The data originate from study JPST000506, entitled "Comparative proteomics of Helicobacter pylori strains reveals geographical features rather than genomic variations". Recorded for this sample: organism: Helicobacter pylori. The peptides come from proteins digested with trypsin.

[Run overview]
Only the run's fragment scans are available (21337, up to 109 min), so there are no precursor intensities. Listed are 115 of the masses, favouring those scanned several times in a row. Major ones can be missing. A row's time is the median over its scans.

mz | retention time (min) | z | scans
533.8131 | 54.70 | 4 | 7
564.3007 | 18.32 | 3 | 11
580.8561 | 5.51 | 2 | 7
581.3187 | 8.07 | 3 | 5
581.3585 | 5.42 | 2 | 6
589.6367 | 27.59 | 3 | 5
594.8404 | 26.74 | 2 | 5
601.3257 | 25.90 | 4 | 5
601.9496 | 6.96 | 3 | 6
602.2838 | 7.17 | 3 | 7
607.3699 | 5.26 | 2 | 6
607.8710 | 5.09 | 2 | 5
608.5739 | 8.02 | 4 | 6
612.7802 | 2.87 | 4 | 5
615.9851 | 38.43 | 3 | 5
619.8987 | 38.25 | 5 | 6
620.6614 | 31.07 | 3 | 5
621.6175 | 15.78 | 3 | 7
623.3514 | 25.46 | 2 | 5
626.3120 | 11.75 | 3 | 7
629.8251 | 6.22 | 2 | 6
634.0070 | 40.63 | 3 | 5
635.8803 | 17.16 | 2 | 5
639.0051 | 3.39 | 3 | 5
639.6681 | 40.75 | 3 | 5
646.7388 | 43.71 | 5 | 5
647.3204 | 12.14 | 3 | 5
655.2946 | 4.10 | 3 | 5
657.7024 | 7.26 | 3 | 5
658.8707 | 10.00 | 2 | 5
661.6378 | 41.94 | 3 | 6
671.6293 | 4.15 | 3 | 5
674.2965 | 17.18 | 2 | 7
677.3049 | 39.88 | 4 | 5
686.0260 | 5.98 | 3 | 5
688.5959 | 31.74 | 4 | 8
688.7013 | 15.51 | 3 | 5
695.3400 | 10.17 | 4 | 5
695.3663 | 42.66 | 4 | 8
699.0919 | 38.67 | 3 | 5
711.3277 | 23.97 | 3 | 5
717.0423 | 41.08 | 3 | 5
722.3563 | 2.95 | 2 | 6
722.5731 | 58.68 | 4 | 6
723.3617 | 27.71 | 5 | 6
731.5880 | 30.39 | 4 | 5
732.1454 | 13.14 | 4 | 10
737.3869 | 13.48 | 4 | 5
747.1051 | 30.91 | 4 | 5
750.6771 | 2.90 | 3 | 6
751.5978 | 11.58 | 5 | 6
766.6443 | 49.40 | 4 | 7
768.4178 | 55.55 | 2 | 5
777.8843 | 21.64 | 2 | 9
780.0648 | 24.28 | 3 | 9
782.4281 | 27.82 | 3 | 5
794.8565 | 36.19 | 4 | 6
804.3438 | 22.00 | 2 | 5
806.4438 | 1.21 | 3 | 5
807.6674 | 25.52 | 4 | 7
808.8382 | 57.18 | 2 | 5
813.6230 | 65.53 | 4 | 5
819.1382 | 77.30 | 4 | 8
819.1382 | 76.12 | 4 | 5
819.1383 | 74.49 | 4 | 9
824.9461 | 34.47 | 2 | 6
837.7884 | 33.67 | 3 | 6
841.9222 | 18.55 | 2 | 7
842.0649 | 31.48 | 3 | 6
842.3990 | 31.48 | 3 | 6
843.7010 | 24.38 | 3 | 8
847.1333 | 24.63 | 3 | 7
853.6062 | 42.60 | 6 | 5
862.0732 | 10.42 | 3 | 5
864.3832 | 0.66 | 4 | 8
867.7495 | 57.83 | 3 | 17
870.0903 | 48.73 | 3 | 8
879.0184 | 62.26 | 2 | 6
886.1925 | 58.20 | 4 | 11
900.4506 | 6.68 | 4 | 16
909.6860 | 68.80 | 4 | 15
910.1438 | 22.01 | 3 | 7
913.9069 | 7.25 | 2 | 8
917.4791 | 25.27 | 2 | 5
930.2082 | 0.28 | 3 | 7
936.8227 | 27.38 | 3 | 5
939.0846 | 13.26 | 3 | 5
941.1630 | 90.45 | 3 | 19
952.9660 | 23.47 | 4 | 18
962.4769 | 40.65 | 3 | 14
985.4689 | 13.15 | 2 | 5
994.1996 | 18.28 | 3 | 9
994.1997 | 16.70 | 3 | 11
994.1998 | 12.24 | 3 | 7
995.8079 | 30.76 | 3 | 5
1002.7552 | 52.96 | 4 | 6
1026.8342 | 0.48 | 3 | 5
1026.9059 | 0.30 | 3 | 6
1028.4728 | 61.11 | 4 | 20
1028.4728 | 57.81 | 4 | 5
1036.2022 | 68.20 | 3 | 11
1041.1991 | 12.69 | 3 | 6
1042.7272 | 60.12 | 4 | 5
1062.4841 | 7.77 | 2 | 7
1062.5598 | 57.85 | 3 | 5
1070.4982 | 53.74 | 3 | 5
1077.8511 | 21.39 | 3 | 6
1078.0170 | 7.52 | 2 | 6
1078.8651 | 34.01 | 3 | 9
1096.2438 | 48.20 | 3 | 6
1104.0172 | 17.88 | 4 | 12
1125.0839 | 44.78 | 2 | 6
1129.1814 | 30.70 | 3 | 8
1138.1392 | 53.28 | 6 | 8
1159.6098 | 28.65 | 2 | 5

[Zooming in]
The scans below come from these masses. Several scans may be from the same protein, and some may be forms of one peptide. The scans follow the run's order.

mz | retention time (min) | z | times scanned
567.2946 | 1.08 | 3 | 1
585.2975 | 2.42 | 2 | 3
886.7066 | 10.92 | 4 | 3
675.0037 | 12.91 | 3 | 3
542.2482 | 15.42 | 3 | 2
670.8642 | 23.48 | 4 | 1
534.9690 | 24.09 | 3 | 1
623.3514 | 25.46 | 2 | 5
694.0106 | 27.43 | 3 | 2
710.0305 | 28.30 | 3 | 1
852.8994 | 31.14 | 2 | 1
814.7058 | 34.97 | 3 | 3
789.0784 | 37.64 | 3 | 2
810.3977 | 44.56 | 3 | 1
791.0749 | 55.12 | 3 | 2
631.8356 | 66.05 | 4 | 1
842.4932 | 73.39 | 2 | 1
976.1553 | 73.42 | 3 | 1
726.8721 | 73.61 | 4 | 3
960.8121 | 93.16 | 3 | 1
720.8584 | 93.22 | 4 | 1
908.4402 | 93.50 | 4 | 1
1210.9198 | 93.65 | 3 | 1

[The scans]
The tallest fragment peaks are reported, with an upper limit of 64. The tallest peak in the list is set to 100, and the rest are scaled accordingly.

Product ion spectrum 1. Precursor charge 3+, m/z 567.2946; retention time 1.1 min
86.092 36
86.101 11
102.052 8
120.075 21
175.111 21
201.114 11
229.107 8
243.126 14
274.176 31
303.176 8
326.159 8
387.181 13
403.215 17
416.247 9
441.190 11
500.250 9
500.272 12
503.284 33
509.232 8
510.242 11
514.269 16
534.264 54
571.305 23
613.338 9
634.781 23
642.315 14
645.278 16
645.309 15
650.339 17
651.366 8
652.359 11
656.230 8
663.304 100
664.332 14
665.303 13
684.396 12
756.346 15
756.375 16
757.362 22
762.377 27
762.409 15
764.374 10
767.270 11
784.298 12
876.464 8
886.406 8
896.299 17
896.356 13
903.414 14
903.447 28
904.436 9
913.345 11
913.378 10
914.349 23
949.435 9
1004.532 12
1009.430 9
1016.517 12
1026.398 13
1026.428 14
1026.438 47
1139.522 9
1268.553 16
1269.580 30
Assigned peaks: 500.250 (y8-NH3^2+) | 500.272 (b5) | 514.269 (y4) | 642.315 (y5) | 684.396 (b7) | 756.375 (y6) | 886.406 (y7-NH3) | 903.447 (y7) | 1016.517 (y8)
Proposed peptides:
1) IDTAVLALFNQGYFK: 90%

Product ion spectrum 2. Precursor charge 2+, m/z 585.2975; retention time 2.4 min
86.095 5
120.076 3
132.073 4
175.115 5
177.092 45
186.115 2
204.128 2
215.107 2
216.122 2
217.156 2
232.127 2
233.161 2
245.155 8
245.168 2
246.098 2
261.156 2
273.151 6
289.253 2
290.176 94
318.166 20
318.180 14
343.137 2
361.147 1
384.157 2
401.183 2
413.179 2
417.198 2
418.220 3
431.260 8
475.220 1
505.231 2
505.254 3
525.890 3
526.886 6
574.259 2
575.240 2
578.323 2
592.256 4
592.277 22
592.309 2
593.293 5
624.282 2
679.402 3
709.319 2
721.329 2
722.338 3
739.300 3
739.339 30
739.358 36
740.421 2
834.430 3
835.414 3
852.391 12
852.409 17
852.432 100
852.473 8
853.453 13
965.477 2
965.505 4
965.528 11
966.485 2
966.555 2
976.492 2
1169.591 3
Assigned peaks: 86.095 (imm. L/I) | 175.115 (y1) | 318.180 (b2) | 343.137 (int(SSW-H2O)) | 361.147 (int(SSW)) | 418.220 (y3) | 431.260 (b3) | 505.254 (y4) | 578.323 (b4) | 592.277 (y5) | 721.329 (y6-H2O) | 722.338 (y6-NH3) | 739.358 (y6) | 834.430 (y7-H2O) | 835.414 (y7-NH3) | 852.432 (y7) | 965.528 (y8)
Proposed peptides:
1) [Carbamidomethyl]-FLLFSSWGR: 85%

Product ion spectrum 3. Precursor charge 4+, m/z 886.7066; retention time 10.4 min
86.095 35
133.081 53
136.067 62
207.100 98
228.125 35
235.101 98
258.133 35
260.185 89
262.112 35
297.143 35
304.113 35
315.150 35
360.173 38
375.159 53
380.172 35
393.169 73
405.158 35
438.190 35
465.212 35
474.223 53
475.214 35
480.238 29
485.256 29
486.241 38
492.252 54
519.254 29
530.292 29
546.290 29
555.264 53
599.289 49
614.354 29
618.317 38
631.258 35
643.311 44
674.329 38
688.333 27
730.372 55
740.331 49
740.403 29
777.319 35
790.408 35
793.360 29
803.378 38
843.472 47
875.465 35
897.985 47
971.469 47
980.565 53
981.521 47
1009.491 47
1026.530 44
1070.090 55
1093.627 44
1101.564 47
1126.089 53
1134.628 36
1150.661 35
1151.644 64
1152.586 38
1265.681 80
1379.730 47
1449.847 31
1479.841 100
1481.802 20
Assigned peaks: 86.095 (imm. L/I) | 393.169 (b4) | 492.252 (b5) | 740.403 (y14^2+) | 981.521 (y9) | 1009.491 (b10) | 1134.628 (y11-NH3) | 1151.644 (y11) | 1265.681 (y12) | 1479.841 (y14)
Proposed peptides:
1) AYASVITTSDVAVQSGSLSNLTLNGIHLGDIADIK: 60%

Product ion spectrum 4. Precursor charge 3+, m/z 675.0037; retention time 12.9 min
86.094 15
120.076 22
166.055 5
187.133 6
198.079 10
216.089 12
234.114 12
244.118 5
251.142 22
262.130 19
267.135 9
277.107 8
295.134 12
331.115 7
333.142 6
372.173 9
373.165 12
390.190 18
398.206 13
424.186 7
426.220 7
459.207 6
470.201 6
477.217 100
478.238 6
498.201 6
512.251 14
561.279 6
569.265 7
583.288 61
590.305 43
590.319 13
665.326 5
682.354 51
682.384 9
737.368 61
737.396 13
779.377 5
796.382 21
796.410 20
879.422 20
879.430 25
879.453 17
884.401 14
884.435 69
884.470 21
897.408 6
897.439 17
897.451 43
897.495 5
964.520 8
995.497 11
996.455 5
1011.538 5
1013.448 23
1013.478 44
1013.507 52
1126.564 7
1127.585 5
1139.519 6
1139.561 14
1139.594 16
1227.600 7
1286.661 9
Assigned peaks: 86.094 (imm. L/I) | 373.165 (y3-NH3) | 390.190 (b7-NH3^2+) | 424.186 (int(EFF)) | 583.288 (b5) | 590.319 (y5) | 682.354 (b6) | 737.396 (y6) | 779.377 (b7-NH3) | 796.410 (b7) | 879.453 (b8-H2O) | 884.435 (y7) | 897.451 (b8) | 995.497 (y8-H2O) | 996.455 (y8-NH3) | 1013.507 (y8) | 1126.564 (y9) | 1139.594 (b10) | 1286.661 (b11)
Proposed peptides:
1) IHFNAVNTLEFFLSQDK: 99%

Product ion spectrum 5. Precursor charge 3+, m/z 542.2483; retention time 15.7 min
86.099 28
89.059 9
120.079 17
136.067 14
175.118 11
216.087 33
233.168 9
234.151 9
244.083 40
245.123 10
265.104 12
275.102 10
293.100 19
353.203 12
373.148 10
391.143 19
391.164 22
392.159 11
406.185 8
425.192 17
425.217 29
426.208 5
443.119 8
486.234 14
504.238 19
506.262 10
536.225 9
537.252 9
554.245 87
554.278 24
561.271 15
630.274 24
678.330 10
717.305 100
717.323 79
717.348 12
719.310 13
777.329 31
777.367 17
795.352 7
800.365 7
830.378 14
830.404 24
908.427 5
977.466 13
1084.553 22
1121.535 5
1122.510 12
Assigned peaks: 86.099 (imm. L/I) | 120.079 (imm. F) | 175.118 (y1) | 245.123 (y2-NH3) | 373.148 (b3-H2O) | 391.164 (b3) | 425.217 (y3) | 486.234 (b4-H2O) | 504.238 (b4) | 561.271 (b5) | 717.323 (y5) | 777.367 (b7-H2O) | 795.352 (b7) | 830.404 (y6) | 977.466 (y7) | 1121.535 (y9)
Proposed peptides:
1) [Carbamidomethyl]-DAFLGSFLYEYSR: 50%
2) D[Carbamidomethyl]AFLGSFLYEYSR: 15%
These differ only in where the modification sits.

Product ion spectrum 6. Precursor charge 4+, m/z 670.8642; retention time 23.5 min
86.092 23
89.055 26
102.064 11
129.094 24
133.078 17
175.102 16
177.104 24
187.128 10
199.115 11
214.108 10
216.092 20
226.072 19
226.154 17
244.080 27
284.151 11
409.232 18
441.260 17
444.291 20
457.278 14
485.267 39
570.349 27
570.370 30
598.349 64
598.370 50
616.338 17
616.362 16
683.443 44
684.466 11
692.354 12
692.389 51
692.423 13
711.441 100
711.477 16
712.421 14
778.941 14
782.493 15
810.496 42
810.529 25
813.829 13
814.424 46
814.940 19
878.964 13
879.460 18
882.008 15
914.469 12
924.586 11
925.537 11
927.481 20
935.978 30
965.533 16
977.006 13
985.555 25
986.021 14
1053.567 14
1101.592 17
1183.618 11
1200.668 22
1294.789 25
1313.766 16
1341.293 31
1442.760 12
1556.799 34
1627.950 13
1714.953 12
Assigned peaks: none
Proposed peptides: unassigned

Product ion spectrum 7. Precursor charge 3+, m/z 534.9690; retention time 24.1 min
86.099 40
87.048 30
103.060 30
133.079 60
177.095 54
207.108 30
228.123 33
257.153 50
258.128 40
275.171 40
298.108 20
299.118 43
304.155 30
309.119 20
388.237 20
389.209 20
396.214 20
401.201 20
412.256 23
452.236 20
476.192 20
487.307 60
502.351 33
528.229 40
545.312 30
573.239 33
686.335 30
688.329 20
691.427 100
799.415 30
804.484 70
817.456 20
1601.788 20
Assigned peaks: 275.171 (y2) | 686.335 (b7) | 691.427 (y6) | 799.415 (b8) | 804.484 (y7)
Proposed peptides:
1) GGLESEILLGFVLQK: 90%

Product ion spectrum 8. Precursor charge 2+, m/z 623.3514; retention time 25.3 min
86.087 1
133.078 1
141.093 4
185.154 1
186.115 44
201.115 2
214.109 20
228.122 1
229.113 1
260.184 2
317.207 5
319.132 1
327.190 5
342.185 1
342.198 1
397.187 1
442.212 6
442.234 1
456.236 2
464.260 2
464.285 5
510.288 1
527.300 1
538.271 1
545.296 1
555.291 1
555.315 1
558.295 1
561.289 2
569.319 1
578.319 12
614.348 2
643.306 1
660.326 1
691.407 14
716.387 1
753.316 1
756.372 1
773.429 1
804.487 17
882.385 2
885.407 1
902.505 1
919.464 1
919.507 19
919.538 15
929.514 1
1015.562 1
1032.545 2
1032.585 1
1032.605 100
Assigned peaks: 342.198 (int(LDL)) | 442.234 (b4) | 464.285 (y4) | 555.315 (b5) | 578.319 (y5) | 614.348 (precursor-H2O^2+) | 691.407 (y6) | 804.487 (y7) | 902.505 (y8-NH3) | 919.538 (y8) | 929.514 (b8) | 1015.562 (y9-NH3) | 1032.605 (y9)
Proposed peptides:
1) [Carbamidomethyl]-GVLDLLNFGLK: 70%

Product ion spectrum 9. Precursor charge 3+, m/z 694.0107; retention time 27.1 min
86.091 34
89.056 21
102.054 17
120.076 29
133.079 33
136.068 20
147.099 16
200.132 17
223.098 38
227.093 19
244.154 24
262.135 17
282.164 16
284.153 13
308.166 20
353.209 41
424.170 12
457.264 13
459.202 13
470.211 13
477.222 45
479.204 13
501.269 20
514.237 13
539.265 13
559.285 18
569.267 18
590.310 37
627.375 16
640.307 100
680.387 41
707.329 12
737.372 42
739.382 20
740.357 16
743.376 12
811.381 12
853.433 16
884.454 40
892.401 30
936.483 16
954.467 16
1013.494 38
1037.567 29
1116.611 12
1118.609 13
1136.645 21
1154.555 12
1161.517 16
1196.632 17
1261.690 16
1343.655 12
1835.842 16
Assigned peaks: 102.054 (imm. E) | 262.135 (y2) | 308.166 (b2) | 477.222 (y4) | 569.267 (b4) | 590.310 (y5) | 640.307 (b5) | 737.372 (y6) | 739.382 (b6) | 853.433 (b7) | 884.454 (y7) | 936.483 (b8-H2O) | 954.467 (b8) | 1013.494 (y8) | 1343.655 (b11)
Proposed peptides:
1) IH[Carbamidomethyl]FNAVNTLEFFLSQDK: 45%
2) [Carbamidomethyl]-IHFNAVNTLEFFLSQDK: 25%
These differ only in where the modification sits.

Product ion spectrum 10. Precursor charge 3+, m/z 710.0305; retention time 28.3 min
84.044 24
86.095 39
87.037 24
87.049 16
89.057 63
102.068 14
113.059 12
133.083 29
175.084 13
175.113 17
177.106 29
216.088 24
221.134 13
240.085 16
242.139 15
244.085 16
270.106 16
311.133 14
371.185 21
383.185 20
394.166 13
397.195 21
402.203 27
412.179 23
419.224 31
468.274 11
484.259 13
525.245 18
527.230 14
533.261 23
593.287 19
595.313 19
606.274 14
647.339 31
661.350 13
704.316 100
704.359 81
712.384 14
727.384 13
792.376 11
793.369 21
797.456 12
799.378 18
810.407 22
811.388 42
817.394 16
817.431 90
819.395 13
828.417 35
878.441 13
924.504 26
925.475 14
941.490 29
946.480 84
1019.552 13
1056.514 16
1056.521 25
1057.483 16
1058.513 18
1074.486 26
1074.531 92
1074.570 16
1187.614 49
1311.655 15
Assigned peaks: 84.044 (imm. E-H2O) | 86.095 (imm. L/I) | 311.133 (b3-NH3) | 412.179 (b4-NH3) | 595.313 (b6-H2O) | 647.339 (y5) | 704.359 (y6) | 727.384 (b7) | 810.407 (b8-H2O) | 811.388 (b8-NH3) | 817.431 (y7) | 828.417 (b8) | 941.490 (b9) | 946.480 (y8) | 1056.521 (y9-H2O) | 1074.531 (y9) | 1187.614 (y10)
Proposed peptides:
1) QAQTLANTLIQELGNNPFR: 90%

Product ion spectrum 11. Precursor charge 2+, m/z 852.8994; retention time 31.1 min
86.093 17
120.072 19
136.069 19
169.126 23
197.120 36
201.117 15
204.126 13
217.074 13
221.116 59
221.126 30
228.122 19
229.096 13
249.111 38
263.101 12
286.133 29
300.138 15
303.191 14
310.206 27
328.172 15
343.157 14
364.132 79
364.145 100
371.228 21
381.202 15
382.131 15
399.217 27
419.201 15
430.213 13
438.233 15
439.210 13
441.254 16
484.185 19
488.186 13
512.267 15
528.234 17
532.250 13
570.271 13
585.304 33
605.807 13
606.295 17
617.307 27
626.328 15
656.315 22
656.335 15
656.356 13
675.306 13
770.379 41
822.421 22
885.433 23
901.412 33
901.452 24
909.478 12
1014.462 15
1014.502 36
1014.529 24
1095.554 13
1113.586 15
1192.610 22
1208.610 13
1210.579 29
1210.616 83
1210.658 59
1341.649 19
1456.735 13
Assigned peaks: 86.093 (imm. L/I) | 221.126 (a2) | 364.145 (b3) | 381.202 (y3) | 438.233 (y4) | 585.304 (y5) | 605.807 (y11^2+) | 626.328 (int(PVLMNA)) | 656.335 (y6) | 770.379 (y7) | 901.412 (y8) | 1014.502 (y9) | 1095.554 (y10-H2O) | 1113.586 (y10) | 1192.610 (y11-H2O) | 1210.616 (y11) | 1341.649 (y12)
Proposed peptides:
1) TFDMPVLMNAFGSFK: 99%

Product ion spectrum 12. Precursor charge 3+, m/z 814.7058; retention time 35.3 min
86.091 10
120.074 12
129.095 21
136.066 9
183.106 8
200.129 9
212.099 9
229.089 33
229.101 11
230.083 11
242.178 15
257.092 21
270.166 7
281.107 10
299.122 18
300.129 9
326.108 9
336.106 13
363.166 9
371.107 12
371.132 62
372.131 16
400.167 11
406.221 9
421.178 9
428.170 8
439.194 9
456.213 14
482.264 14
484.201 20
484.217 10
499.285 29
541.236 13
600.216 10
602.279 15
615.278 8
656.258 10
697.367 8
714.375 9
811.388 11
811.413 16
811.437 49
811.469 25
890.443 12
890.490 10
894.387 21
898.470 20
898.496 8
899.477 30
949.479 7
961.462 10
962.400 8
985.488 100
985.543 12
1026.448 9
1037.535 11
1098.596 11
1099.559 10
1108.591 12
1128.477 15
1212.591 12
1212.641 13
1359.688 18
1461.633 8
Assigned peaks: 229.101 (a2) | 257.092 (b2) | 363.166 (int(TFN)) | 371.132 (b3) | 406.221 (y7^2+) | 482.264 (y4-NH3) | 484.217 (b4) | 499.285 (y4) | 541.236 (b5) | 656.258 (b6) | 697.367 (y6-NH3) | 714.375 (y6) | 811.437 (y7) | 898.470 (y8) | 985.488 (y9) | 1098.596 (y10) | 1212.641 (y11) | 1359.688 (y12)
Proposed peptides:
1) C[Pyro-carbamidomethyl]LNIGDYYTFNLSSPNTPNLR: 75%

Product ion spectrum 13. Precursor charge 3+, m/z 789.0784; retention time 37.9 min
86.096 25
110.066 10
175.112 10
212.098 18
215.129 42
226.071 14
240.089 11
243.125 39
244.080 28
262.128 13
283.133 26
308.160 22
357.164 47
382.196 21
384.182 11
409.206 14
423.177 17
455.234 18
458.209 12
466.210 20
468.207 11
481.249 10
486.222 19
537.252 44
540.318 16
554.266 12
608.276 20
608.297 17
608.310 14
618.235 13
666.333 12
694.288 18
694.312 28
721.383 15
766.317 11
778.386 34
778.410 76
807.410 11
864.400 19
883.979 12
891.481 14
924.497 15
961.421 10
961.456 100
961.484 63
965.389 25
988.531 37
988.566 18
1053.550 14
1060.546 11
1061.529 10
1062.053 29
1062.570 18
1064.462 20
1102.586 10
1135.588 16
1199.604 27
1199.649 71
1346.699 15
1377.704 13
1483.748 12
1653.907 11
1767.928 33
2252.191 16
Assigned peaks: 86.096 (imm. L/I) | 409.206 (y3) | 455.234 (int(GLHF)) | 468.207 (b4-H2O) | 486.222 (b4) | 608.310 (y6) | 721.383 (y7) | 778.410 (y8) | 883.979 (y17^2+) | 891.481 (y9) | 988.531 (y10) | 1053.550 (y20-NH3^2+) | 1062.053 (y20^2+) | 1102.586 (y11) | 1199.649 (y12) | 1346.699 (y13) | 1377.704 (b12) | 1483.748 (y14) | 1653.907 (y16) | 2252.191 (y21)
Proposed peptides:
1) LENEILGLHFPNPLGLAAGFDK: 99%

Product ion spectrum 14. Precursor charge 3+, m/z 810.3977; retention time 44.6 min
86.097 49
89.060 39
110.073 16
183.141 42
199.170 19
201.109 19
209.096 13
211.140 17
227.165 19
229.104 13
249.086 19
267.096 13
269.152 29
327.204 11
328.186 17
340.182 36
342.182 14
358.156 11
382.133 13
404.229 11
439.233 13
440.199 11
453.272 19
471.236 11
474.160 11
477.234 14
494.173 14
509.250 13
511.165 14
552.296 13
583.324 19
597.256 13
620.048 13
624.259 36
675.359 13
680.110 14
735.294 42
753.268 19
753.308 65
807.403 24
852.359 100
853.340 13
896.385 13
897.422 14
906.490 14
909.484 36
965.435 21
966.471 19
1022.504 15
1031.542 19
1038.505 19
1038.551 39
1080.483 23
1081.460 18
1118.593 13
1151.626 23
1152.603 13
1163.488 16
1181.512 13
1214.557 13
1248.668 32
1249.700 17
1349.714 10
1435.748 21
Assigned peaks: 86.097 (imm. L/I) | 110.073 (imm. H) | 328.186 (int(VID)) | 340.182 (int(PLE)) | 358.156 (int(DEL)) | 382.133 (b3) | 453.272 (y4) | 511.165 (b4) | 624.259 (b5) | 675.359 (y12^2+) | 735.294 (b6-H2O) | 753.308 (b6) | 852.359 (b7) | 909.484 (y8) | 965.435 (b8) | 1038.551 (y9) | 1080.483 (b9) | 1151.626 (y10) | 1181.512 (b10) | 1248.668 (y11) | 1349.714 (y12)
Proposed peptides:
1) EHDELEVIDTPLEVDLEIAHL: 90%

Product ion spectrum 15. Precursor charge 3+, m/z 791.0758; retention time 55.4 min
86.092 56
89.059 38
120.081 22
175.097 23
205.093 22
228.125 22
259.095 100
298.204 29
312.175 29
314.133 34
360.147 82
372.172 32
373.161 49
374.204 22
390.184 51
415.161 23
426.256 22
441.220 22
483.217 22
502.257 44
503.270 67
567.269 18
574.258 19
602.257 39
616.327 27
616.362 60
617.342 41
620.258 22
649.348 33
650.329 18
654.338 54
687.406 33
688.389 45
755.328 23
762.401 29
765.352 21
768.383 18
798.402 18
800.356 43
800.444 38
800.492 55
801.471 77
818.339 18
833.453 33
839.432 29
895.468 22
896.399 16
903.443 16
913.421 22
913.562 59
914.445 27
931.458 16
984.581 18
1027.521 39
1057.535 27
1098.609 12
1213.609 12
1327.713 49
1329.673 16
Assigned peaks: 360.147 (b3) | 503.270 (y4) | 602.257 (b5-H2O) | 616.362 (y5) | 620.258 (b5) | 654.338 (int(PTLLND)) | 687.406 (y6) | 800.356 (b7-H2O) | 800.492 (y7) | 913.421 (b8-H2O) | 913.562 (y8) | 931.458 (b8) | 1027.521 (b9-NH3) | 1327.713 (y12)
Proposed peptides:
1) [Carbamidomethyl]-SNTPYPTLLNDNALLALLQDK: 35%

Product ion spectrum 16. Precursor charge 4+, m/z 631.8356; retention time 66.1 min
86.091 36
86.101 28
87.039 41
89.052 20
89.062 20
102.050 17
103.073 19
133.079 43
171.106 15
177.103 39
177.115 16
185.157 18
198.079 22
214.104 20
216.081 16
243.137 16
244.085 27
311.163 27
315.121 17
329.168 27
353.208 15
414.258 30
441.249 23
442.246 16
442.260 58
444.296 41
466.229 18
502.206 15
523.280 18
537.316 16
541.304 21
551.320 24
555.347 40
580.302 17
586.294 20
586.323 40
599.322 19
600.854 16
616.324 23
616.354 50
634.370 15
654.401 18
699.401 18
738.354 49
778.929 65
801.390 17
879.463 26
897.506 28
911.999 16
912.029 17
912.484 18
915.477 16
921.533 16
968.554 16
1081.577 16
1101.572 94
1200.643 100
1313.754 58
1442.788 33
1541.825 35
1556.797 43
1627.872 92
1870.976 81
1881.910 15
Assigned peaks: 442.260 (b5) | 555.347 (b6) | 599.322 (y5-NH3) | 616.354 (y5) | 778.929 (y14^2+) | 801.390 (y7-NH3) | 897.506 (b9) | 968.554 (b10) | 1313.754 (y12) | 1442.788 (y13) | 1627.872 (y15) | 1870.976 (y17)
Proposed peptides:
1) LGSAILVNEANELVGILSDGD[Methyl]VRR: 20%
2) LGSAILVNEANELVGILSDGDVR[Methyl]R: 15%
These differ only in where the modification sits.

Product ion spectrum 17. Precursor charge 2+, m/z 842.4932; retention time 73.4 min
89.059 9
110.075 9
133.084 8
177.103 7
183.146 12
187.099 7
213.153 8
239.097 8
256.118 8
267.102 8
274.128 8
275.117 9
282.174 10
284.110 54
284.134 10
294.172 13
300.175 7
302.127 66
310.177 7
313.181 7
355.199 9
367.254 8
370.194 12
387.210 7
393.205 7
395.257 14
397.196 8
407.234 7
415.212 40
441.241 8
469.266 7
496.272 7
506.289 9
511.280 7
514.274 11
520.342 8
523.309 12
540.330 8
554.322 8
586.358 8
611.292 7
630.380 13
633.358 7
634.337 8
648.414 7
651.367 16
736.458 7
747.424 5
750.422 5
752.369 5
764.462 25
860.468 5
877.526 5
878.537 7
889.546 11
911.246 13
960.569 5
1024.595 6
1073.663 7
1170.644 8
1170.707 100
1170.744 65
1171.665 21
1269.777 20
Assigned peaks: 294.172 (y2) | 302.127 (b3) | 313.181 (int(ALQ)) | 395.257 (int(PLAL)) | 397.196 (b4-H2O) | 415.212 (b4) | 441.241 (int(ALQQ)) | 496.272 (b5-H2O) | 514.274 (b5) | 520.342 (y4) | 648.414 (y5) | 889.546 (y7) | 960.569 (y8) | 1073.663 (y9) | 1170.707 (y10) | 1269.777 (y11)
Proposed peptides:
1) DSVLVPLALQQILFK: 99%

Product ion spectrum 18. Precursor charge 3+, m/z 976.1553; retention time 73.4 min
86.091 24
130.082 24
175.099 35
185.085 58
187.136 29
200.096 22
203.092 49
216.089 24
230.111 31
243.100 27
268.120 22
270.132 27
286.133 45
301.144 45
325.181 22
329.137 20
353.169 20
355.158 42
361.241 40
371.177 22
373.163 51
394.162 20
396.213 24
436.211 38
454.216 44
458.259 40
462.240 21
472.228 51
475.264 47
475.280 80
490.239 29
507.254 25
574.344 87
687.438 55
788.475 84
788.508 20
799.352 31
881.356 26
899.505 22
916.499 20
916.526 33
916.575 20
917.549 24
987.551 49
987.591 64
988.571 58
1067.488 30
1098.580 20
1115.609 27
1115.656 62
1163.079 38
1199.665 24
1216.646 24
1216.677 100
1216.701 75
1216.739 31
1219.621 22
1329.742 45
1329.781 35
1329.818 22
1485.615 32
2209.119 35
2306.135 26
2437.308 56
Assigned peaks: 361.241 (y3) | 458.259 (y4-NH3) | 475.280 (y4) | 687.438 (y6) | 788.475 (y7) | 899.505 (y8-NH3) | 987.591 (y9) | 1115.656 (y10) | 1199.665 (y11-NH3) | 1216.701 (y11) | 1329.781 (y12) | 2209.119 (y20) | 2306.135 (y21-H2O)
Proposed peptides:
1) TTTSVIDTTNDAQNLLTQAQTIVNTLK, carrying a sodium ion in place of a proton (+21.982 Da) at an undetermined site: 40%

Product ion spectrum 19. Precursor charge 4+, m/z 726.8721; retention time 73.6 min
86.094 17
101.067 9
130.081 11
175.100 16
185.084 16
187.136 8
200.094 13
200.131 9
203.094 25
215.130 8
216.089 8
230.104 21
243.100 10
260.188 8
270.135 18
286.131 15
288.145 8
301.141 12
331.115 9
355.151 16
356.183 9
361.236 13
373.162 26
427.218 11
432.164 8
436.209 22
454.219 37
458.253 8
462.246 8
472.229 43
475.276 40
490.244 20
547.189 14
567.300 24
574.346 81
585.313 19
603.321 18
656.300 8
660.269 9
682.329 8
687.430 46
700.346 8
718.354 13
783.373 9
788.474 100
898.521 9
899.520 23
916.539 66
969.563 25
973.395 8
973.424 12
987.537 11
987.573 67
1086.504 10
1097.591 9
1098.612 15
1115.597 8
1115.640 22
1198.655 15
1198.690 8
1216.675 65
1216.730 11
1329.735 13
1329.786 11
Assigned peaks: 86.094 (imm. L/I) | 361.236 (y3) | 373.162 (b4-H2O) | 458.253 (y4-NH3) | 472.229 (b5-H2O) | 475.276 (y4) | 490.244 (b5) | 574.346 (y5) | 585.313 (b6-H2O) | 603.321 (b6) | 687.430 (y6) | 700.346 (b7-H2O) | 718.354 (b7) | 788.474 (y7) | 898.521 (y8-H2O) | 899.520 (y8-NH3) | 916.539 (y8) | 969.563 (y9-H2O) | 987.573 (y9) | 1098.612 (y10-NH3) | 1115.640 (y10) | 1198.655 (y11-H2O) | 1216.675 (y11) | 1329.735 (y12)
Proposed peptides:
1) TTTSVIDTTNDAQNLLTQAQTIVNTLK: 90%

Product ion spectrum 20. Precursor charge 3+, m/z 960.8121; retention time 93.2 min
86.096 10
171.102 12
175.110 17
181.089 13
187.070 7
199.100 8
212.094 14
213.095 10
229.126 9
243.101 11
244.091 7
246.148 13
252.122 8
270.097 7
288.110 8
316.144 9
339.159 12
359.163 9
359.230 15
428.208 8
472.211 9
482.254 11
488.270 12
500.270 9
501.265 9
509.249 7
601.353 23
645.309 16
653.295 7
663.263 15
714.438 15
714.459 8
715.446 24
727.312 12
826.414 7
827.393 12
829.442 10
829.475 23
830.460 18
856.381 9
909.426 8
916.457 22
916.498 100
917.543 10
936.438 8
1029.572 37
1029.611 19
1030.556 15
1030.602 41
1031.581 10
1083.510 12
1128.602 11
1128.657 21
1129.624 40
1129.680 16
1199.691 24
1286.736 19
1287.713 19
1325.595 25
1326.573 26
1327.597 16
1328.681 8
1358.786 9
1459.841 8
Assigned peaks: 86.096 (imm. L/I) | 229.126 (y2-NH3) | 244.091 (int(GGE)) | 482.254 (b5-H2O) | 500.270 (b5) | 714.459 (y6) | 826.414 (b7) | 829.475 (y7) | 916.498 (y8) | 936.438 (b9-H2O) | 1029.611 (y9) | 1128.657 (y10) | 1199.691 (y11) | 1286.736 (y12) | 1325.595 (b14)
Proposed peptides:
1) VGETLYYGAGAGGEPTASAVISDIIEIAR: 90%

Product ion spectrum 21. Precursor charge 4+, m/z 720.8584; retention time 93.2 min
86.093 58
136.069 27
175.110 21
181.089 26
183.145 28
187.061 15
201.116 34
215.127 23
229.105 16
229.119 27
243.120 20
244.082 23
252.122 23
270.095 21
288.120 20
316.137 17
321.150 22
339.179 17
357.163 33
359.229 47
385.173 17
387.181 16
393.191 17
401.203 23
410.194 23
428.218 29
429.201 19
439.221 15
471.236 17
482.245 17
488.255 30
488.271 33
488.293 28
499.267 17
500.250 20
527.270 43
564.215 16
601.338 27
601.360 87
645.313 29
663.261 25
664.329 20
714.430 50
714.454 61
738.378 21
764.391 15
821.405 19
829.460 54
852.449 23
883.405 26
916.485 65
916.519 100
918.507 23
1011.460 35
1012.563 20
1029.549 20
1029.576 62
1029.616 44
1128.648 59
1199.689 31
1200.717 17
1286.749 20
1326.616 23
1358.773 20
The same neutral mass as scan 20, at another charge and at about the same time. The peaks in common include scan 20's y6, y7, y8, y10, y11 and y12.
Assigned peaks: 86.093 (imm. L/I) | 359.229 (y3) | 387.181 (b4) | 471.236 (int(DIIE)) | 488.271 (y4) | 601.360 (y5) | 645.313 (b6-H2O) | 714.454 (y6) | 829.460 (y7) | 883.405 (b8) | 916.519 (y8) | 1011.460 (b10) | 1012.563 (y9-NH3) | 1029.576 (y9) | 1128.648 (y10) | 1199.689 (y11) | 1286.749 (y12)
Proposed peptides:
1) VGETLYYGAGAGGEPTASAVISDIIEIAR: 90%

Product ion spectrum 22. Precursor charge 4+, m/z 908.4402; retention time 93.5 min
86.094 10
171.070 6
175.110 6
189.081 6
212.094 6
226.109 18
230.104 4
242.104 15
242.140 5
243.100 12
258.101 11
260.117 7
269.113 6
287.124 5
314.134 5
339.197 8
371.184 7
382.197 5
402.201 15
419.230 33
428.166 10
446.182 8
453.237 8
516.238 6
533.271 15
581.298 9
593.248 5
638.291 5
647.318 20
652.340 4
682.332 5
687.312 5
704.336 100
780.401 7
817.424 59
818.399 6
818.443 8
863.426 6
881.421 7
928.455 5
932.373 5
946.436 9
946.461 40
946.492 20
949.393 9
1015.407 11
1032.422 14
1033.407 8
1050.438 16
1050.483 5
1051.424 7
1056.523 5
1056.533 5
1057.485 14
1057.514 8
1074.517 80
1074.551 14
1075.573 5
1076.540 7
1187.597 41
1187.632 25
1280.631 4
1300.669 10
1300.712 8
Compared with scan 10, this peptide measures about 1502.66 Da heavier. Shared peaks include scan 10's y7, y8, y9 and y10.
Assigned peaks: 86.094 (imm. L/I) | 189.081 (b2) | 260.117 (b3) | 339.197 (int(PQL)) | 402.201 (y3-NH3) | 419.230 (y3) | 428.166 (b5-H2O) | 446.182 (b5) | 533.271 (y4) | 593.248 (b6) | 647.318 (y5) | 687.312 (y6-NH3) | 704.336 (y6) | 817.424 (y7) | 928.455 (y8-H2O) | 932.373 (b9-NH3) | 946.461 (y8) | 949.393 (b9) | 1032.422 (b10-H2O) | 1033.407 (b10-NH3) | 1050.438 (b10) | 1056.523 (y9-H2O) | 1057.485 (y9-NH3) | 1074.517 (y9) | 1187.597 (y10) | 1300.669 (y11)
Proposed peptides:
1) TSAADFNNQTPQLDQAQTLANTLIQELGNNPFR: 70%
2) TSAADFNNQTPQINQAQTLANTLIQELGNNPFR selected as M+1: 20%
Another sequence also explains some of the peaks.

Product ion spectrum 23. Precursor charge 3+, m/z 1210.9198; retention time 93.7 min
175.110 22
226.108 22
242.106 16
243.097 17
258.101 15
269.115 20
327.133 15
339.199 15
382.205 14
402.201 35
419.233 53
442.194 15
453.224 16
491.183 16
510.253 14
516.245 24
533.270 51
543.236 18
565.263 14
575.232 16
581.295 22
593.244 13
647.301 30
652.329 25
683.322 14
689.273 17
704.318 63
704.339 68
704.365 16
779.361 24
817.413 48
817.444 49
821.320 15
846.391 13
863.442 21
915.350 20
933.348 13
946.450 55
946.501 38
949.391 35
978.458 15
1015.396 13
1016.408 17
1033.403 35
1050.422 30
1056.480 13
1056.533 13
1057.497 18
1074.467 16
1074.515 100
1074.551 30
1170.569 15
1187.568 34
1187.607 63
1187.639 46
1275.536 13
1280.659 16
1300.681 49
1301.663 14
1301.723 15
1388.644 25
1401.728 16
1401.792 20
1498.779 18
Compared with scan 10, this peptide measures about 1502.67 Da heavier. The peaks in common include scan 10's y7, y9 and y10.
Assigned peaks: 242.106 (b3-H2O) | 339.199 (int(PQL)) | 402.201 (y3-NH3) | 419.233 (y3) | 491.183 (int(DFNN)) | 516.245 (y4-NH3) | 533.270 (y4) | 575.232 (b6-H2O) | 593.244 (b6) | 689.273 (b7-H2O) | 704.339 (y6) | 817.413 (y7) | 821.320 (b8) | 946.450 (y8) | 949.391 (b9) | 1033.403 (b10-NH3) | 1050.422 (b10) | 1057.497 (y9-NH3) | 1074.515 (y9) | 1170.569 (y10-NH3) | 1187.607 (y10) | 1275.536 (b12) | 1300.681 (y11) | 1388.644 (b13) | 1401.728 (y12)
Proposed peptides:
1) TSAADFNNQTPQLDQAQTLANTLIQELGNNPFR: 60%
2) TSAADFNNQTPQINQAQTLANTLIQELGNNPFR selected as M+1: 30%
Another sequence also explains some of the peaks.

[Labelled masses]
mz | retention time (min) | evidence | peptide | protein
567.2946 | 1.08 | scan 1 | IDTAVLALFNQGYFK | bamA
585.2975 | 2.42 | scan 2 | [Carbamidomethyl]-FLLFSSWGR | Outer membrane beta-barrel protein HofC (A0A438TN65)
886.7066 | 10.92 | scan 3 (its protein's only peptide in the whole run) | AYASVITTSDVAVQSGSLSNLTLNGIHLGDIADIK (uncertain) | flaA, if the peptide is right (rests on one peptide)
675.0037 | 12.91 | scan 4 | IHFNAVNTLEFFLSQDK | zwf
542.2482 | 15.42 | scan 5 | [Carbamidomethyl]-DAFLGSFLYEYSR (uncertain) | ALB of Bos taurus, a contaminant, if the peptide is right
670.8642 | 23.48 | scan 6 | unknown | -
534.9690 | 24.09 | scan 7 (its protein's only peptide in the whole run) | GGLESEILLGFVLQK | prmC (rests on one peptide)
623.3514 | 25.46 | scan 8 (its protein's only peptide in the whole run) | [Carbamidomethyl]-GVLDLLNFGLK (uncertain) | Polyisoprenoid-binding protein (A0A0S1XMA8), if the peptide is right (rests on one peptide)
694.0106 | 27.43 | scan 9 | IH[Carbamidomethyl]FNAVNTLEFFLSQDK (only a guess) | zwf, if the peptide is right
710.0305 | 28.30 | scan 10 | QAQTLANTLIQELGNNPFR | hopQ
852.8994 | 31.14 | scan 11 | TFDMPVLMNAFGSFK | Menaquinone biosynthesis decarboxylase (A0AAE7TR32)
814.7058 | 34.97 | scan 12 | C[Pyro-carbamidomethyl]LNIGDYYTFNLSSPNTPNLR (uncertain) | pyrD, if the peptide is right
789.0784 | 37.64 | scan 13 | LENEILGLHFPNPLGLAAGFDK | pyrD
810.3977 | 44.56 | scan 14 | EHDELEVIDTPLEVDLEIAHL | Menaquinone biosynthesis decarboxylase (A0AAE7TR32)
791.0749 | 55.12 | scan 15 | [Carbamidomethyl]-SNTPYPTLLNDNALLALLQDK (only a guess) | a variant or close relative of Menaquinone biosynthesis decarboxylase (A0AAE7TR32), if the peptide is right
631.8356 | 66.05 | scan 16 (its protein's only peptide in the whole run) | LGSAILVNEANELVGILSDGD[Methyl]VRR (only a guess) | KpsF/GutQ family sugar-phosphate isomerase (A0A7K1P1P6), if the peptide is right (rests on one peptide)
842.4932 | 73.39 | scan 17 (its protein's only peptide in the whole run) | DSVLVPLALQQILFK | folK (rests on one peptide)
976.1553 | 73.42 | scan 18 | TTTSVIDTTNDAQNLLTQAQTIVNTLK + a sodium ion in place of a proton (+21.982 Da) (site open) (only a guess) | hopQ, if the peptide is right
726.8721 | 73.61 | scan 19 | TTTSVIDTTNDAQNLLTQAQTIVNTLK | hopQ
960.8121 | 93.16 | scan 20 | VGETLYYGAGAGGEPTASAVISDIIEIAR | hom
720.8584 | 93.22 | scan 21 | VGETLYYGAGAGGEPTASAVISDIIEIAR | hom
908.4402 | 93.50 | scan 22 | TSAADFNNQTPQLDQAQTLANTLIQELGNNPFR (uncertain) | hopQ (or a close relative), if the peptide is right
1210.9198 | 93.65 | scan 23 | TSAADFNNQTPQLDQAQTLANTLIQELGNNPFR (uncertain) | hopQ (or a close relative), if the peptide is right

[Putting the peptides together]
- Scans 10 and 19: 2 peptides of Outer membrane protein HopQ (hopQ, A0A377RXJ4). These scans cover residues 229-255 and 431-449 of its 641 residues. Scans 18, 22 and 23 may belong here too.
- Scans 11 and 14: 2 peptides of Menaquinone biosynthesis decarboxylase (HG562_05125, A0AAE7TR32). These scans cover residues 10-30 and 59-73 of its 616 residues. Scan 15 may belong here too.